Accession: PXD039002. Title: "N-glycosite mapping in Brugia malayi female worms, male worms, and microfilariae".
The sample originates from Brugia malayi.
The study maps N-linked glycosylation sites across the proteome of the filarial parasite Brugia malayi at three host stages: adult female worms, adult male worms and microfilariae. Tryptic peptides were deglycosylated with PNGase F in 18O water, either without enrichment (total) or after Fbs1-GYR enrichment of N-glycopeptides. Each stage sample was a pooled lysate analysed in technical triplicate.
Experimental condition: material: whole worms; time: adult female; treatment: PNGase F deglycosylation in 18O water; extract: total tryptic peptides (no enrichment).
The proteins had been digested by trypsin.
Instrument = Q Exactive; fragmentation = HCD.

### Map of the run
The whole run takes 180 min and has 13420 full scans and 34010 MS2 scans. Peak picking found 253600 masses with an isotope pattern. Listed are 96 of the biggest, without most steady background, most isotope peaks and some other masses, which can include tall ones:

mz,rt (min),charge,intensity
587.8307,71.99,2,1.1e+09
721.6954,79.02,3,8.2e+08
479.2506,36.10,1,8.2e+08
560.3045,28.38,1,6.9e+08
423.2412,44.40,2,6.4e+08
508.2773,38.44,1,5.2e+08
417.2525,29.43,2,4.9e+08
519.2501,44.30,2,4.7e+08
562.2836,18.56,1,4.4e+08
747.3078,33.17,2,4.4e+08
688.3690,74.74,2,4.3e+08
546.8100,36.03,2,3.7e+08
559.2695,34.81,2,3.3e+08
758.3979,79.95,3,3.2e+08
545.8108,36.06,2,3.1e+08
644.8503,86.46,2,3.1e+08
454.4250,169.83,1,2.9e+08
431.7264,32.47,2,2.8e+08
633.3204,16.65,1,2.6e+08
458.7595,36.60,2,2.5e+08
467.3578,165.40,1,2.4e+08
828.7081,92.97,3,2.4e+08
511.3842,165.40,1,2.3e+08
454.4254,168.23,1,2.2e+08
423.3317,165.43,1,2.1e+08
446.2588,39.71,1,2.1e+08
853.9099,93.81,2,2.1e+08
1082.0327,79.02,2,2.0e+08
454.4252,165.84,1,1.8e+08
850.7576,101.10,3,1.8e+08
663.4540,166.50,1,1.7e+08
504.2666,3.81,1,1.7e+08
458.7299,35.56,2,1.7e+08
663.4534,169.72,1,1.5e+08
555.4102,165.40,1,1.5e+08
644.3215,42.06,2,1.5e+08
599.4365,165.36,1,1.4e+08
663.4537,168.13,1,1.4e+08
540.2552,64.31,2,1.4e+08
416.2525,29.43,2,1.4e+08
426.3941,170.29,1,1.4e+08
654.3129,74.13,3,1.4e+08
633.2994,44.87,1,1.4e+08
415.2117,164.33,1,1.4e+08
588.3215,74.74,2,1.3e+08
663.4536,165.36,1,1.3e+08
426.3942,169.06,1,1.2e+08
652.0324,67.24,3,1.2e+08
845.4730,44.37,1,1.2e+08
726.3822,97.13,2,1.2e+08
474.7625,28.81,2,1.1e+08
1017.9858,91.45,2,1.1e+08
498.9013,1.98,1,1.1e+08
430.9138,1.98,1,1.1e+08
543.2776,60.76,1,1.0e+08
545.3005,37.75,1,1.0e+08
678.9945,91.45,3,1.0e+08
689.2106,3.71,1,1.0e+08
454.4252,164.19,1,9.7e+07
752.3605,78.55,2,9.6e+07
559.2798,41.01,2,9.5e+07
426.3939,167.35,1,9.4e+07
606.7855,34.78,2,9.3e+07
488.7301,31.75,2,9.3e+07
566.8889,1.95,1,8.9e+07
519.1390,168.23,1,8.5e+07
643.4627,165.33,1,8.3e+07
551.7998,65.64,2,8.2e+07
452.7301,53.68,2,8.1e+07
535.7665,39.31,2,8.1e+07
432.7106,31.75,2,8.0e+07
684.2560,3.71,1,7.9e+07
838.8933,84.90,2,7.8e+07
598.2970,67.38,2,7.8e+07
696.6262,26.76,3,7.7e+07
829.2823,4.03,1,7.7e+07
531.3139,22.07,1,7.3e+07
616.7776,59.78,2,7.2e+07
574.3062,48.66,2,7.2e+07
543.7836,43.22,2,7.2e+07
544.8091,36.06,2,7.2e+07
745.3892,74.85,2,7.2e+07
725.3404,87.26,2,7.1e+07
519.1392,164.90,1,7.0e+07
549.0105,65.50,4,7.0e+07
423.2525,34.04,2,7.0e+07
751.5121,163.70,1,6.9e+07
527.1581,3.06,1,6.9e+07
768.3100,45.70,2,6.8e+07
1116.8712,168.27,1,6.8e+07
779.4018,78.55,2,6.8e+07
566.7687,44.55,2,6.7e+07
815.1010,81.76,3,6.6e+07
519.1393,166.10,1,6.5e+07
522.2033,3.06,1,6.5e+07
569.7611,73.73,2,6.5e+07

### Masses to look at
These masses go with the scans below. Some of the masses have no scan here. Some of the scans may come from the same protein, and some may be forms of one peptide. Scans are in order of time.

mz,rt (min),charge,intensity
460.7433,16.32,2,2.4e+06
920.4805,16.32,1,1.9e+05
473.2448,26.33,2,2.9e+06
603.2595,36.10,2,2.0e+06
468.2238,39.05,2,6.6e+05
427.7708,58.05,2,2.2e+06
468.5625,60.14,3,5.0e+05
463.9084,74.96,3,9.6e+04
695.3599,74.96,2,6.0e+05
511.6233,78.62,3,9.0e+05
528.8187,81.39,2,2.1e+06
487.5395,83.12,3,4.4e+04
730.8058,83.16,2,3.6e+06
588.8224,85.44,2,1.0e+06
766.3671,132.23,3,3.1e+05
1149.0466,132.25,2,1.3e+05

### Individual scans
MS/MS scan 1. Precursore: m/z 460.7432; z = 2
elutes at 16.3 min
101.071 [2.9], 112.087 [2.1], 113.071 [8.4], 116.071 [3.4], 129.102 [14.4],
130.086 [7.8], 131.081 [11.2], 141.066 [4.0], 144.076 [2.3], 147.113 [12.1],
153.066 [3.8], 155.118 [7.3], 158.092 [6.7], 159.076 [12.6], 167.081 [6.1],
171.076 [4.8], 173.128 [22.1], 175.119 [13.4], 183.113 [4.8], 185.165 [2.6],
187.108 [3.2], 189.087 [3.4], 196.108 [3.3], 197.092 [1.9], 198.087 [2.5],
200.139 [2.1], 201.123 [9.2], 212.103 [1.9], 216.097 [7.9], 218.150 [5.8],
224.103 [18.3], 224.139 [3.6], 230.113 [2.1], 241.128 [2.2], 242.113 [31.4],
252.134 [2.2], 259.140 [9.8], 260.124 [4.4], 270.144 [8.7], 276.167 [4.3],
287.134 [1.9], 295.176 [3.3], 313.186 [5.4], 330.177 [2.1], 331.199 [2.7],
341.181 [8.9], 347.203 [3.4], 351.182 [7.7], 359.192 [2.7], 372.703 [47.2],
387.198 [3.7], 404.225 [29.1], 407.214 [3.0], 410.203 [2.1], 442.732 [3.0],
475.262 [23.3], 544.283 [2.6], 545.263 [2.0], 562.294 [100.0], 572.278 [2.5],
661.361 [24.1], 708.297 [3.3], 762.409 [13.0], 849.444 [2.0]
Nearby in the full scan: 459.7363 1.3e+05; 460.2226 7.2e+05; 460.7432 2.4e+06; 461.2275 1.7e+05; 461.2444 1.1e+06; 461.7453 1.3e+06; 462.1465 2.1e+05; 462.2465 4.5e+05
Assignment: ASTVSAGATR 0.99
Peak identities: {"imm(R-NH3)": 112.09, "a2": 131.08, "b2-H2O": 141.07, "y1-NH3": 158.09, "b2": 159.08, "int ST-H2O": 171.08, "int TV-CO": 173.13, "y1": 175.12, "int TV-H2O": 183.11, "int VS": 187.11, "int ST": 189.09, "int SAG-H2O": 198.09, "int TV": 201.12, "int GAT-H2O": 212.10, "int SAG": 216.10, "int GAT": 230.11, "b3-H2O": 242.11, "y2-NH3": 259.14, "b3": 260.12, "y2": 276.17, "int SAGA": 287.13, "y3-NH3": 330.18, "a4": 331.20, "b4-H2O": 341.18, "y3": 347.20, "b4": 359.19, "y8-H2O^2": 372.70, "y4-NH3": 387.20, "y4": 404.23, "y5": 475.26, "y6-H2O": 544.28, "y6-NH3": 545.26, "y6": 562.29, "y7": 661.36, "y8": 762.41, "y9": 849.44}

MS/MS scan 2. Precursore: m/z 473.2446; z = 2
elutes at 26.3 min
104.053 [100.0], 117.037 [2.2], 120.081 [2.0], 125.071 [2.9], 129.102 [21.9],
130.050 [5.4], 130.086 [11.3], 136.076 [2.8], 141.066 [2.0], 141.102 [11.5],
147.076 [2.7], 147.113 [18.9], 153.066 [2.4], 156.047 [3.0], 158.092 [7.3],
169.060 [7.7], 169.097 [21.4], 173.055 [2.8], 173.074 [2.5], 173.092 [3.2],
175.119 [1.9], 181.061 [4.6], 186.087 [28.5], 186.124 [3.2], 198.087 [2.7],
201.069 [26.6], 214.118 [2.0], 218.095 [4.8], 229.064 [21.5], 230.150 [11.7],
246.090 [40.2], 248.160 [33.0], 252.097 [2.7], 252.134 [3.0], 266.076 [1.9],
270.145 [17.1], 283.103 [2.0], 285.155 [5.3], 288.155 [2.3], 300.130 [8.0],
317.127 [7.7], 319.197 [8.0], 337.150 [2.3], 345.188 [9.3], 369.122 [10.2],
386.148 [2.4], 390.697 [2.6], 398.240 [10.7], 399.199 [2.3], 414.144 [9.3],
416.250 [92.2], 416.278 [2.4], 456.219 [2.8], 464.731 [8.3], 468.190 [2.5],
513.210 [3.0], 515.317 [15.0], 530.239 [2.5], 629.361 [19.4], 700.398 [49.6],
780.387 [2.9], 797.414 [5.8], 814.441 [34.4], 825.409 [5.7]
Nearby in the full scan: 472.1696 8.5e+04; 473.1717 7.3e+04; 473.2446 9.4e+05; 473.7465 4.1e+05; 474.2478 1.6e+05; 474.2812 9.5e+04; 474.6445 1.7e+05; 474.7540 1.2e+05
Assignment: MNANVPATK 0.99
Peak identities: {"imm(M)": 104.05, "y1-H2O": 129.10, "y1-NH3": 130.09, "int PA-CO": 141.10, "y1": 147.11, "int NA-CO": 158.09, "int PA": 169.10, "int AT": 173.09, "int NA": 186.09, "int NV-CO": 186.12, "int NV": 214.12, "a2": 218.10, "b2-NH3": 229.06, "y2-H2O": 230.15, "b2": 246.09, "y2": 248.16, "int PAT-H2O": 252.13, "int PAT": 270.15, "int ANV": 285.16, "int NAN": 300.13, "b3": 317.13, "y3": 319.20, "y4-H2O": 398.24, "int NANV": 399.20, "b4-NH3": 414.14, "y4": 416.25, "prec-NH3^2": 464.73, "b5-NH3": 513.21, "y5": 515.32, "b5": 530.24, "y6": 629.36, "y7": 700.40, "y8-NH3": 797.41, "y8": 814.44}

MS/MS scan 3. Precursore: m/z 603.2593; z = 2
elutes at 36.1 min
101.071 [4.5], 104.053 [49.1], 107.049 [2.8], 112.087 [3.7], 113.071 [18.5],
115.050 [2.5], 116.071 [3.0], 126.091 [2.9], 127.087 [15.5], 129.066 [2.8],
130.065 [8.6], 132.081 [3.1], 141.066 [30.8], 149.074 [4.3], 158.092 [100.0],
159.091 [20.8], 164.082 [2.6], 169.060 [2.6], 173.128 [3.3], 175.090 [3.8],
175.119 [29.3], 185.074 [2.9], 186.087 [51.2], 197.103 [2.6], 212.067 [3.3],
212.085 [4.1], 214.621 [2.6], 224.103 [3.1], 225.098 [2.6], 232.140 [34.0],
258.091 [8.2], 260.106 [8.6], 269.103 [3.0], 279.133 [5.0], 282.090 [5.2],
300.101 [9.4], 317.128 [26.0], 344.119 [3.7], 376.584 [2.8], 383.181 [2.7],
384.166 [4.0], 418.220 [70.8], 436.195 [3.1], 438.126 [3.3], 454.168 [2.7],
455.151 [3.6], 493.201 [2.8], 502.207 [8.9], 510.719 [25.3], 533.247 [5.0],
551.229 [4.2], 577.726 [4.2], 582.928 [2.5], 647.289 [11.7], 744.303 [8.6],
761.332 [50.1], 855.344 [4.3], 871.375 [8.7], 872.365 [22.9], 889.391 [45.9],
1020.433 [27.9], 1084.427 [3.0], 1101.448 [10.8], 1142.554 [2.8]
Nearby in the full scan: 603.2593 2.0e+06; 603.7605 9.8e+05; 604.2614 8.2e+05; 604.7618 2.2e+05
Assignment: NAMQNNDWGR 0.99
Peak identities: {"imm(Q)": 101.07, "imm(M)": 104.05, "imm(R-NH3)": 112.09, "a2": 158.09, "imm(W)": 159.09, "b2-NH3": 169.06, "y1": 175.12, "b2": 186.09, "y2": 232.14, "int MQ": 260.11, "b3-NH3": 300.10, "b3": 317.13, "int NND": 344.12, "y3": 418.22, "y7-H2O^2": 436.20, "y8-NH3^2": 502.21, "y8^2": 510.72, "y4": 533.25, "y5": 647.29, "y6-NH3": 744.30, "y6": 761.33, "y7-H2O": 871.38, "y7-NH3": 872.37, "y7": 889.39, "y8": 1020.43}

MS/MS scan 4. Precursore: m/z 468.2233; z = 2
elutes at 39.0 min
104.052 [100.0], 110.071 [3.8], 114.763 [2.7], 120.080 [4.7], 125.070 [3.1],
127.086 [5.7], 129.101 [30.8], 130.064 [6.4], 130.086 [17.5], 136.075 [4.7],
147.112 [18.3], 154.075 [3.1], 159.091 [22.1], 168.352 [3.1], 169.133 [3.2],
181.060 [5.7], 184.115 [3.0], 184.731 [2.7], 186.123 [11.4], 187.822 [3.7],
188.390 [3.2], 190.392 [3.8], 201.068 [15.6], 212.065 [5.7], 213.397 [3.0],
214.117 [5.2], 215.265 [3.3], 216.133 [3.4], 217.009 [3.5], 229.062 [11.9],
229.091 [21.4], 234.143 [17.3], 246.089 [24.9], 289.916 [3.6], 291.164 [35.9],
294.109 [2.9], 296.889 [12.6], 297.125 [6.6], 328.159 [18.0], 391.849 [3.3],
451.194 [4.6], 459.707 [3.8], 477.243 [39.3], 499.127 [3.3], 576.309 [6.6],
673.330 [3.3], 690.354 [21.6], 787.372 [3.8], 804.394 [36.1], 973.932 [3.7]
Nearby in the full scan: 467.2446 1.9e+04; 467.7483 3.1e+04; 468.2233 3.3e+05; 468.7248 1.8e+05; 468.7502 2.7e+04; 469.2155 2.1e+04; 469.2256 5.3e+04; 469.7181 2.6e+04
Assignment: MNNVWGSK 0.99
Peak identities: {"imm(M)": 104.05, "y1-H2O": 129.10, "y1-NH3": 130.09, "y1": 147.11, "imm(W)": 159.09, "int NV-CO": 186.12, "int NV": 214.12, "y2-H2O": 216.13, "b2-NH3": 229.06, "int NN": 229.09, "y2": 234.14, "b2": 246.09, "y3": 291.16, "int NNV": 328.16, "prec-NH3^2": 459.71, "y4": 477.24, "y5": 576.31, "y6-NH3": 673.33, "y6": 690.35, "y7-NH3": 787.37, "y7": 804.39}

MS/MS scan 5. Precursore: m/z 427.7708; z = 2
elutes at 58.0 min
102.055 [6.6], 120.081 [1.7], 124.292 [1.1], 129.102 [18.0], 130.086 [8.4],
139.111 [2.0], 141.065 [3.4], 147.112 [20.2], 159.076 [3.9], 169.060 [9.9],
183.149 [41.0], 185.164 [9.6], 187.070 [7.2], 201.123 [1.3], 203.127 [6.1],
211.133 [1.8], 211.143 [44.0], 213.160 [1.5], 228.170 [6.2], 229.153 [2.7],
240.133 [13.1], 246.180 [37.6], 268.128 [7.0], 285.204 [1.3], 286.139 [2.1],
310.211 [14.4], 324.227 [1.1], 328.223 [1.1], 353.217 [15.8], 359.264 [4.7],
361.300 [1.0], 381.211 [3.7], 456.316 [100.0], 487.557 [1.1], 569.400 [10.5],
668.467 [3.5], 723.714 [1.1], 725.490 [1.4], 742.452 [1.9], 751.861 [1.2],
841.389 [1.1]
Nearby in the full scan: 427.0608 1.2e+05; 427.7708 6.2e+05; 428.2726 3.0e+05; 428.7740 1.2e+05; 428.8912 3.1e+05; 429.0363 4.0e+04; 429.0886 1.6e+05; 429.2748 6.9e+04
Assignment: EGVIPIVK 0.99
Peak identities: {"a1": 102.06, "y1-H2O": 129.10, "y1-NH3": 130.09, "y1": 147.11, "a2": 159.08, "b2-H2O": 169.06, "int IP-CO": 183.15, "int VI-CO": 185.16, "b2": 187.07, "int IP": 211.14, "int VI": 213.16, "y2-H2O": 228.17, "y2-NH3": 229.15, "y2": 246.18, "b3-H2O": 268.13, "y5^2": 285.20, "b3": 286.14, "int VIP": 310.21, "int IPI": 324.23, "y3": 359.26, "b4-H2O": 381.21, "y4": 456.32, "y5": 569.40, "y6": 668.47, "y7": 725.49}

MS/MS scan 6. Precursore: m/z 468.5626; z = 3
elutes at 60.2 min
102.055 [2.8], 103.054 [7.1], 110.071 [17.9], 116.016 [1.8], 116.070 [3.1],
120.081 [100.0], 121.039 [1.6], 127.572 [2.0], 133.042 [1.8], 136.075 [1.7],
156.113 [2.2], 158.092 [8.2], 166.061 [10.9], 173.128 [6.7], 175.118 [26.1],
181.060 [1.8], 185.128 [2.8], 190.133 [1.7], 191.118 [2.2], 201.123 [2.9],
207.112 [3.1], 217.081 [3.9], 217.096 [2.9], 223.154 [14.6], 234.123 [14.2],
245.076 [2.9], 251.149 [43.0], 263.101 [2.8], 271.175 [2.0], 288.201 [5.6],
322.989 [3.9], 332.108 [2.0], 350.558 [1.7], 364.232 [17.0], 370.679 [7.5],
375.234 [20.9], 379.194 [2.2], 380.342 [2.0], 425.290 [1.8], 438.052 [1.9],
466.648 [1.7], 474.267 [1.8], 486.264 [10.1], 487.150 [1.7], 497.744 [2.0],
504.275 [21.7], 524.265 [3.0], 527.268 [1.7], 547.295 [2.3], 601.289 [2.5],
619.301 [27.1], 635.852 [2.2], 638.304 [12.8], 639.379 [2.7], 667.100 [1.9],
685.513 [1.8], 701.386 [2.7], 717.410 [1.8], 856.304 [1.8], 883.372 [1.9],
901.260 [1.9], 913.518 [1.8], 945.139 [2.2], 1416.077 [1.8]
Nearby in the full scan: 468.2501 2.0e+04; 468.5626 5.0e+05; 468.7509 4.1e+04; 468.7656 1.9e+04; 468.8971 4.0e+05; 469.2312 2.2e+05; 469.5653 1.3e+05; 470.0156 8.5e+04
Assignment: LHIC[Carbamidomethyl]NFDESLR 0.99
Peak identities: {"imm(E)": 102.06, "imm(H)": 110.07, "imm(F)": 120.08, "imm(C(cam))": 133.04, "y1-NH3": 158.09, "int SL-CO": 173.13, "y1": 175.12, "int SL": 201.12, "int ES": 217.08, "a2": 223.15, "int DE": 245.08, "b2": 251.15, "int FD": 263.10, "y2-NH3": 271.18, "y2": 288.20, "int DES": 332.11, "b3": 364.23, "y3": 375.23, "y4-H2O": 486.26, "y4": 504.28, "b4": 524.27, "y5-H2O": 601.29, "y5": 619.30, "b5": 638.30, "b7-NH3": 883.37}

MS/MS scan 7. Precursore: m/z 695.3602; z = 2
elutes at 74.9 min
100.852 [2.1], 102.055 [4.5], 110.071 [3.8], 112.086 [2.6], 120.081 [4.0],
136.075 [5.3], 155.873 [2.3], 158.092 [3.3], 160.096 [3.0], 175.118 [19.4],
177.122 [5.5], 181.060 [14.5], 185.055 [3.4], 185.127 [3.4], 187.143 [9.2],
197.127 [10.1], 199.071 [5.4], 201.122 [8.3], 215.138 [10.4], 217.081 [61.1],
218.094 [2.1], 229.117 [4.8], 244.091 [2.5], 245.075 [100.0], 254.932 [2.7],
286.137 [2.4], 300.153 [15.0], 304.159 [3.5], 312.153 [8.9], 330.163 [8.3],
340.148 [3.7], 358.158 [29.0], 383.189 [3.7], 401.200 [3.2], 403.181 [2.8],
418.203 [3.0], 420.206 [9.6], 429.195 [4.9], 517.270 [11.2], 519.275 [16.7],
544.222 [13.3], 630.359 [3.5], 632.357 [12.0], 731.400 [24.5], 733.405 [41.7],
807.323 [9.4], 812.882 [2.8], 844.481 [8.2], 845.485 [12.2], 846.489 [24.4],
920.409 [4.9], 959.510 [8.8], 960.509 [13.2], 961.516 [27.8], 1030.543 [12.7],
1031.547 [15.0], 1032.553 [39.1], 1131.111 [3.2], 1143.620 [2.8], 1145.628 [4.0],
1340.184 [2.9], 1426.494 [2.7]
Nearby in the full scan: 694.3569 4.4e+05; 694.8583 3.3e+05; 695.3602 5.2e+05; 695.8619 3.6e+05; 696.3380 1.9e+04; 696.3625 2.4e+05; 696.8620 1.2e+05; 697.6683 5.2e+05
Assignment: DEIADITIVNER at M+2 0.99
Peak identities: {"imm(E)": 102.06, "imm(R-NH3)": 112.09, "y1-NH3": 158.09, "y1": 175.12, "int IA": 185.13, "int IT-CO": 187.14, "int IT-H2O": 197.13, "int DI-CO": 201.12, "int IT": 215.14, "a2": 217.08, "int DI": 229.12, "int NE": 244.09, "b2": 245.08, "int IAD": 300.15, "y2": 304.16, "a3": 330.16, "b3-H2O": 340.15, "b3": 358.16, "a4": 401.20, "y3": 418.20, "b4": 429.20, "y4": 517.27, "b5": 544.22, "y5": 630.36, "y6": 731.40, "y7": 844.48, "y7+i": 845.49, "y7+2i": 846.49, "y8": 959.51, "y8+i": 960.51, "y8+2i": 961.52, "y9": 1030.54, "y9+i": 1031.55, "y9+2i": 1032.55, "y10": 1143.62}

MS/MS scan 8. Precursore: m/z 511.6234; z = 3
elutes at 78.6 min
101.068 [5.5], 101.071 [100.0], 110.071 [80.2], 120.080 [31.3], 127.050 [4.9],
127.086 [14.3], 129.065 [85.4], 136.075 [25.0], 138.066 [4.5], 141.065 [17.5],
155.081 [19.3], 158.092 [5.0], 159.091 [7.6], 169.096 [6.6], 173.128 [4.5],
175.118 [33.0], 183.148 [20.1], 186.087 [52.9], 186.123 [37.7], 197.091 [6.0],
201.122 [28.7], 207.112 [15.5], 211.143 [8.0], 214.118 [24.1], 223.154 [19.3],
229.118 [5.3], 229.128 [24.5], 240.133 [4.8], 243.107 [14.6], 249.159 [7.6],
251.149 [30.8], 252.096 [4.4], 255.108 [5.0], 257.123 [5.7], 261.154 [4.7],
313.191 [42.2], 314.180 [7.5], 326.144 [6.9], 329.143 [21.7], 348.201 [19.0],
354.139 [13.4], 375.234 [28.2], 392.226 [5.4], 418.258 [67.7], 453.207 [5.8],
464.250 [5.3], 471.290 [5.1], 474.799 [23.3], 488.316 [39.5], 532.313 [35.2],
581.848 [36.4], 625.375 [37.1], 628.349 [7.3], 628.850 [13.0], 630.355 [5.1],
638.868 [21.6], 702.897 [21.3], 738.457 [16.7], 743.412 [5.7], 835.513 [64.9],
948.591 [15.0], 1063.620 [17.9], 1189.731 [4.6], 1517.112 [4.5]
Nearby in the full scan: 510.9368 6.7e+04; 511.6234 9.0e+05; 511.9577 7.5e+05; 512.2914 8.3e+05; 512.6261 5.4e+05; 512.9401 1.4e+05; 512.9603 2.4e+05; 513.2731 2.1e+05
Assignment: GAGANVDLPLHLSIR 0.99
Peak identities: {"a2": 101.07, "imm(H)": 110.07, "b2": 129.07, "a3": 158.09, "int LS-CO": 173.13, "y1": 175.12, "int LP-CO": 183.15, "b3": 186.09, "int NV-CO": 186.12, "int LS": 201.12, "int LP": 211.14, "int NV": 214.12, "int LH-CO": 223.15, "int DL": 229.12, "a4": 229.13, "int GAN": 243.11, "int LH": 251.15, "b4": 257.12, "y5^2": 313.19, "int NVD": 329.14, "int PLH": 348.20, "b5-NH3": 354.14, "y3": 375.23, "y7^2": 418.26, "b6-NH3": 453.21, "y4-NH3": 471.29, "y8^2": 474.80, "y4": 488.32, "y9^2": 532.31, "y10^2": 581.85, "y5": 625.38, "y11-NH3^2": 630.36, "y11^2": 638.87, "y13^2": 702.90, "y6": 738.46, "y7": 835.51, "y8": 948.59, "y9": 1063.62}

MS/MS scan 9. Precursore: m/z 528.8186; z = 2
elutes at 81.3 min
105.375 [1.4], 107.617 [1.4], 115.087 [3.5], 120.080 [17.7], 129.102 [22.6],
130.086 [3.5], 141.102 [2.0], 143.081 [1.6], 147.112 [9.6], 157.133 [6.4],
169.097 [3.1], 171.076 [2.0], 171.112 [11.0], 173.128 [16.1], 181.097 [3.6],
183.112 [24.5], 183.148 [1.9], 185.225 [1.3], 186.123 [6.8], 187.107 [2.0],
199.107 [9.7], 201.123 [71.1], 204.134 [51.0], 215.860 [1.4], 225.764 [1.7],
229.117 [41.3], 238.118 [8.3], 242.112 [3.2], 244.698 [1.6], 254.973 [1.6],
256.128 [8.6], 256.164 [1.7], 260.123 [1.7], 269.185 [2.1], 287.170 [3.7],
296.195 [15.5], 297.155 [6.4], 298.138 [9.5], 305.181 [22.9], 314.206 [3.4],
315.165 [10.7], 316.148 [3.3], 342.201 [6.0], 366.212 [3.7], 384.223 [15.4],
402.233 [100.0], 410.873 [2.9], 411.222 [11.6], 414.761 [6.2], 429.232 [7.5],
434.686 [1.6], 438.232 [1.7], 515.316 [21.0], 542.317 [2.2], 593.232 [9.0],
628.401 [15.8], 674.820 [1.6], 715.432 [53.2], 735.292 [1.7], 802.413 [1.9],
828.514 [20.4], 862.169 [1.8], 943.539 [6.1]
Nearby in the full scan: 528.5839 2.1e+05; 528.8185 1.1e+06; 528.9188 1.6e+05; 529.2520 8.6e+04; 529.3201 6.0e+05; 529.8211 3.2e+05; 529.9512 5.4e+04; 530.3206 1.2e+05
Assignment: LDISLLPTGK 0.99
Peak identities: {"y1-H2O": 129.10, "y1-NH3": 130.09, "y1": 147.11, "int PT-CO": 171.11, "int PT-H2O": 181.10, "y2-H2O": 186.12, "y2-NH3": 187.11, "int PT": 199.11, "a2": 201.12, "y2": 204.13, "b2": 229.12, "int PTG-H2O": 238.12, "int PTG": 256.13, "y3-H2O": 287.17, "int DIS-H2O": 298.14, "y3": 305.18, "a3": 314.21, "int DIS": 316.15, "b3": 342.20, "y4-H2O": 384.22, "y4": 402.23, "b4-H2O": 411.22, "y8^2": 414.76, "b4": 429.23, "y5": 515.32, "b5": 542.32, "y6": 628.40, "y7": 715.43, "y8": 828.51, "y9": 943.54}

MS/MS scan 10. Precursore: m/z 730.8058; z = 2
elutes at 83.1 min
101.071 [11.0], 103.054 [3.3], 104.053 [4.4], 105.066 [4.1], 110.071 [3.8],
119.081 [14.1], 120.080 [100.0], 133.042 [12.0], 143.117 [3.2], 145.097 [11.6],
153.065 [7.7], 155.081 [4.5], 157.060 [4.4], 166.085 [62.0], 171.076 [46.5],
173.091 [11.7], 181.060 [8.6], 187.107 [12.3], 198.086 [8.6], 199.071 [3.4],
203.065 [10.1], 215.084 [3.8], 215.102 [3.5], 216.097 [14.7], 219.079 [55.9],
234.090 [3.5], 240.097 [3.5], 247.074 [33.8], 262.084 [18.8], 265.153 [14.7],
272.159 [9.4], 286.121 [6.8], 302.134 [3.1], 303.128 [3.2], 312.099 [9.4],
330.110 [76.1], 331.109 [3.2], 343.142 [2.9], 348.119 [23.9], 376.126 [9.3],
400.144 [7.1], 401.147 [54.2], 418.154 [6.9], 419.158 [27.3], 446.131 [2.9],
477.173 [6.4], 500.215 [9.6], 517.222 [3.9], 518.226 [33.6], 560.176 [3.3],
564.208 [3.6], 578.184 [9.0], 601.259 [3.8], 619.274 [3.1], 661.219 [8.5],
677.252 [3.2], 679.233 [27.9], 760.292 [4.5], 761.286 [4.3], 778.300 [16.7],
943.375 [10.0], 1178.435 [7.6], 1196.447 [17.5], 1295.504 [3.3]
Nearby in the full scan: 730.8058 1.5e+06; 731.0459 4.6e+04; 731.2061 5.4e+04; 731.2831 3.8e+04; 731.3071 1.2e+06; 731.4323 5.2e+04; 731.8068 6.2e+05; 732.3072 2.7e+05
Assignment: DMTAVTC[Carbamidomethyl]SQSDVF 0.99
Peak identities: {"imm(Q)": 101.07, "imm(M)": 104.05, "imm(F)": 120.08, "imm(C(cam))": 133.04, "int TA-CO": 145.10, "int TA-H2O": 155.08, "y1": 166.09, "int TA": 173.09, "int DV-CO": 187.11, "int SQ-H2O": 198.09, "int SD": 203.07, "int DV": 215.10, "int SQ": 216.10, "a2": 219.08, "int TC[Carbamidomethyl]-CO": 234.09, "b2": 247.07, "int TC[Carbamidomethyl]": 262.08, "y2": 265.15, "int TAV": 272.16, "int SDV": 302.13, "int SQS": 303.13, "b3-H2O": 330.11, "b3": 348.12, "int C[Carbamidomethyl]SQ": 376.13, "b4-H2O": 401.15, "int SQSD": 418.15, "b4": 419.16, "int TC[Carbamidomethyl]SQ": 477.17, "b5-H2O": 500.22, "b5": 518.23, "b6-H2O": 601.26, "b6": 619.27, "b7-H2O": 761.29, "y8": 943.38, "b11-H2O": 1178.44, "b11": 1196.45, "b12": 1295.50}

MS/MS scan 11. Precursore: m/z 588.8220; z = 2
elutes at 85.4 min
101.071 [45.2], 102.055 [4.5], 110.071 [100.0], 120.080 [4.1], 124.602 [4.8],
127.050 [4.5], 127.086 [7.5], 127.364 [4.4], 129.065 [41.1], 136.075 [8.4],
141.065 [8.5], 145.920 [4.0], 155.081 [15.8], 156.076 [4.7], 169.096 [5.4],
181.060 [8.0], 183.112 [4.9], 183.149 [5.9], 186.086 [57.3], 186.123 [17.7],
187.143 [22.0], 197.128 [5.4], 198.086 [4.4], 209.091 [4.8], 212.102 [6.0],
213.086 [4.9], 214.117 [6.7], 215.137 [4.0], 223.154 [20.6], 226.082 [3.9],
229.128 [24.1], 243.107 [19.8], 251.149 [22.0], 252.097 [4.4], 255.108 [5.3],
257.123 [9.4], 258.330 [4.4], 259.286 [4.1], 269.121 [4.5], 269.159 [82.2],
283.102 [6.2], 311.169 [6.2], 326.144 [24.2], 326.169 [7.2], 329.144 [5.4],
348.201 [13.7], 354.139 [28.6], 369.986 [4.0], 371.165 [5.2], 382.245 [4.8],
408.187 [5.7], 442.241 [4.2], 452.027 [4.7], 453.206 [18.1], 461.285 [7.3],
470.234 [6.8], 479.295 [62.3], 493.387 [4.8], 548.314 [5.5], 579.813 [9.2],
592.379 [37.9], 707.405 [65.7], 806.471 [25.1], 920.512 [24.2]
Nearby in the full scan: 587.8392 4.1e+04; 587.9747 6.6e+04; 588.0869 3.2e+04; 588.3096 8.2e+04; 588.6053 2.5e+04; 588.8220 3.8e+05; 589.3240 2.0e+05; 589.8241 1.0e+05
Relative to scan 8, this peptide measures about 356.22 Da lighter. The peaks in common include that scan's b2, b3 and b4. Moved by the same mass: scan 8's y5 to 269.16 (y2 here), y6 to 382.25 (y3 here), y7 to 479.30 (y4 here), y8 to 592.38 (y5 here), y9 to 707.41 (y6 here).
Assignment: GAGANVDLPLHL 0.99
Peak identities: {"a2": 101.07, "imm(H)": 110.07, "b2": 129.07, "b3": 186.09, "int NV-CO": 186.12, "int NV": 214.12, "a4": 229.13, "int GAN": 243.11, "y2-H2O": 251.15, "b4": 257.12, "y2": 269.16, "int DLP": 326.17, "int NVD": 329.14, "int PLH": 348.20, "b5-NH3": 354.14, "b5": 371.17, "y3": 382.25, "a6": 442.24, "b6-NH3": 453.21, "y4-H2O": 461.29, "b6": 470.23, "y4": 479.30, "prec-H2O^2": 579.81, "y5": 592.38, "y6": 707.41, "y7": 806.47, "y8": 920.51}

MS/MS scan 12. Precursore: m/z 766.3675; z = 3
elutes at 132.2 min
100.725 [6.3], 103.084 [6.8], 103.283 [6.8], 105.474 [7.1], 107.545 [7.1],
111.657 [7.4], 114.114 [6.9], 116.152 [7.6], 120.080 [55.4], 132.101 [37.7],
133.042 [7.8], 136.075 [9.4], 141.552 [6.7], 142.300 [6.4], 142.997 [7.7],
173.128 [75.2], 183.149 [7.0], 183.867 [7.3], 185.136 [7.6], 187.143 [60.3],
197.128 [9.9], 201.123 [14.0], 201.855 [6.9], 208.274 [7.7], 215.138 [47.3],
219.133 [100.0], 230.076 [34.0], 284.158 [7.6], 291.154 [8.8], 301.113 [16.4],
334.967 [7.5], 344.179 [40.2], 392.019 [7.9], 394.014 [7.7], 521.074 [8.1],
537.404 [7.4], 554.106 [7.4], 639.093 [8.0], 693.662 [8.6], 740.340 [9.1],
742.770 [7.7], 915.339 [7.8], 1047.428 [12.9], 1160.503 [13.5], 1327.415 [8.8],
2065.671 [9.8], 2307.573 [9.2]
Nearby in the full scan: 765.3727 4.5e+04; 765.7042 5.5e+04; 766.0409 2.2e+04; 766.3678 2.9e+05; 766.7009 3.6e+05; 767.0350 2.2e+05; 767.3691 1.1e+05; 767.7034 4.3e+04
Assignment: TLEIDGEC[Carbamidomethyl]EIFSATVNDAISI 0.90
Peak identities: {"imm(F)": 120.08, "y1": 132.10, "imm(C(cam))": 133.04, "a2": 187.14, "b2-H2O": 197.13, "y2-H2O": 201.12, "b2": 215.14, "y2": 219.13, "int ND": 230.08, "int NDA": 301.11, "b3": 344.18, "b7-H2O": 740.34, "b9": 1047.43, "b10": 1160.50}

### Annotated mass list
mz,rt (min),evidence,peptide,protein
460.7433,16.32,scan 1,ASTVSAGATR,Linker histone H1 and H5 family protein (A8NJZ5)
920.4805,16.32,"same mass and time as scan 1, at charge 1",ASTVSAGATR,Linker histone H1 and H5 family protein (A8NJZ5)
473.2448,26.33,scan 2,MNANVPATK,Linker histone H1 and H5 family protein (A8NJZ5)
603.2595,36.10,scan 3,NAMQNNDWGR,Bma-lec-5
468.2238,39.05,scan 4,MNNVWGSK,Bma-lec-5
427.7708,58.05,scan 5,EGVIPIVK,Bma-lec-5
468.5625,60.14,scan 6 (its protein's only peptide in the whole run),LHIC[Carbamidomethyl]NFDESLR,"Bm10912, isoform f (A0A1I9G4T4) (rests on one peptide)"
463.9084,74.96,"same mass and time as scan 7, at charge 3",DEIADITIVNER at M+2,Bma-lec-5
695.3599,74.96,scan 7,DEIADITIVNER at M+2,Bma-lec-5
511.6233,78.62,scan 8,GAGANVDLPLHLSIR,Bma-lec-5
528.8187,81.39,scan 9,LDISLLPTGK,Bma-lec-5
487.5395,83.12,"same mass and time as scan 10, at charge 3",DMTAVTC[Carbamidomethyl]SQSDVF,Bm5053 (A0A0H5SEQ6)
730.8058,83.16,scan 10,DMTAVTC[Carbamidomethyl]SQSDVF,Bm5053 (A0A0H5SEQ6)
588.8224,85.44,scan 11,GAGANVDLPLHL,Bma-lec-5
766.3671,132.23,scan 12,TLEIDGEC[Carbamidomethyl]EIFSATVNDAISI,Bma-lec-5
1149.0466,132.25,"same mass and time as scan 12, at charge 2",TLEIDGEC[Carbamidomethyl]EIFSATVNDAISI,Bma-lec-5

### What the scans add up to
- Scans 1 and 2: 2 peptides of Linker histone H1 and H5 family protein (Bm1_04110, A8NJZ5). These scans cover residues 46-54 and 198-207 of its 243 residues.
- Scans 3, 4, 5, 7, 8, 9, 11 and 12: 8 peptides of Galectin (Bma-lec-5, A0A1I9G281). These scans cover residues 80-94, 106-113, 197-206, 235-244, 248-267 and 293-313 of its 313 residues.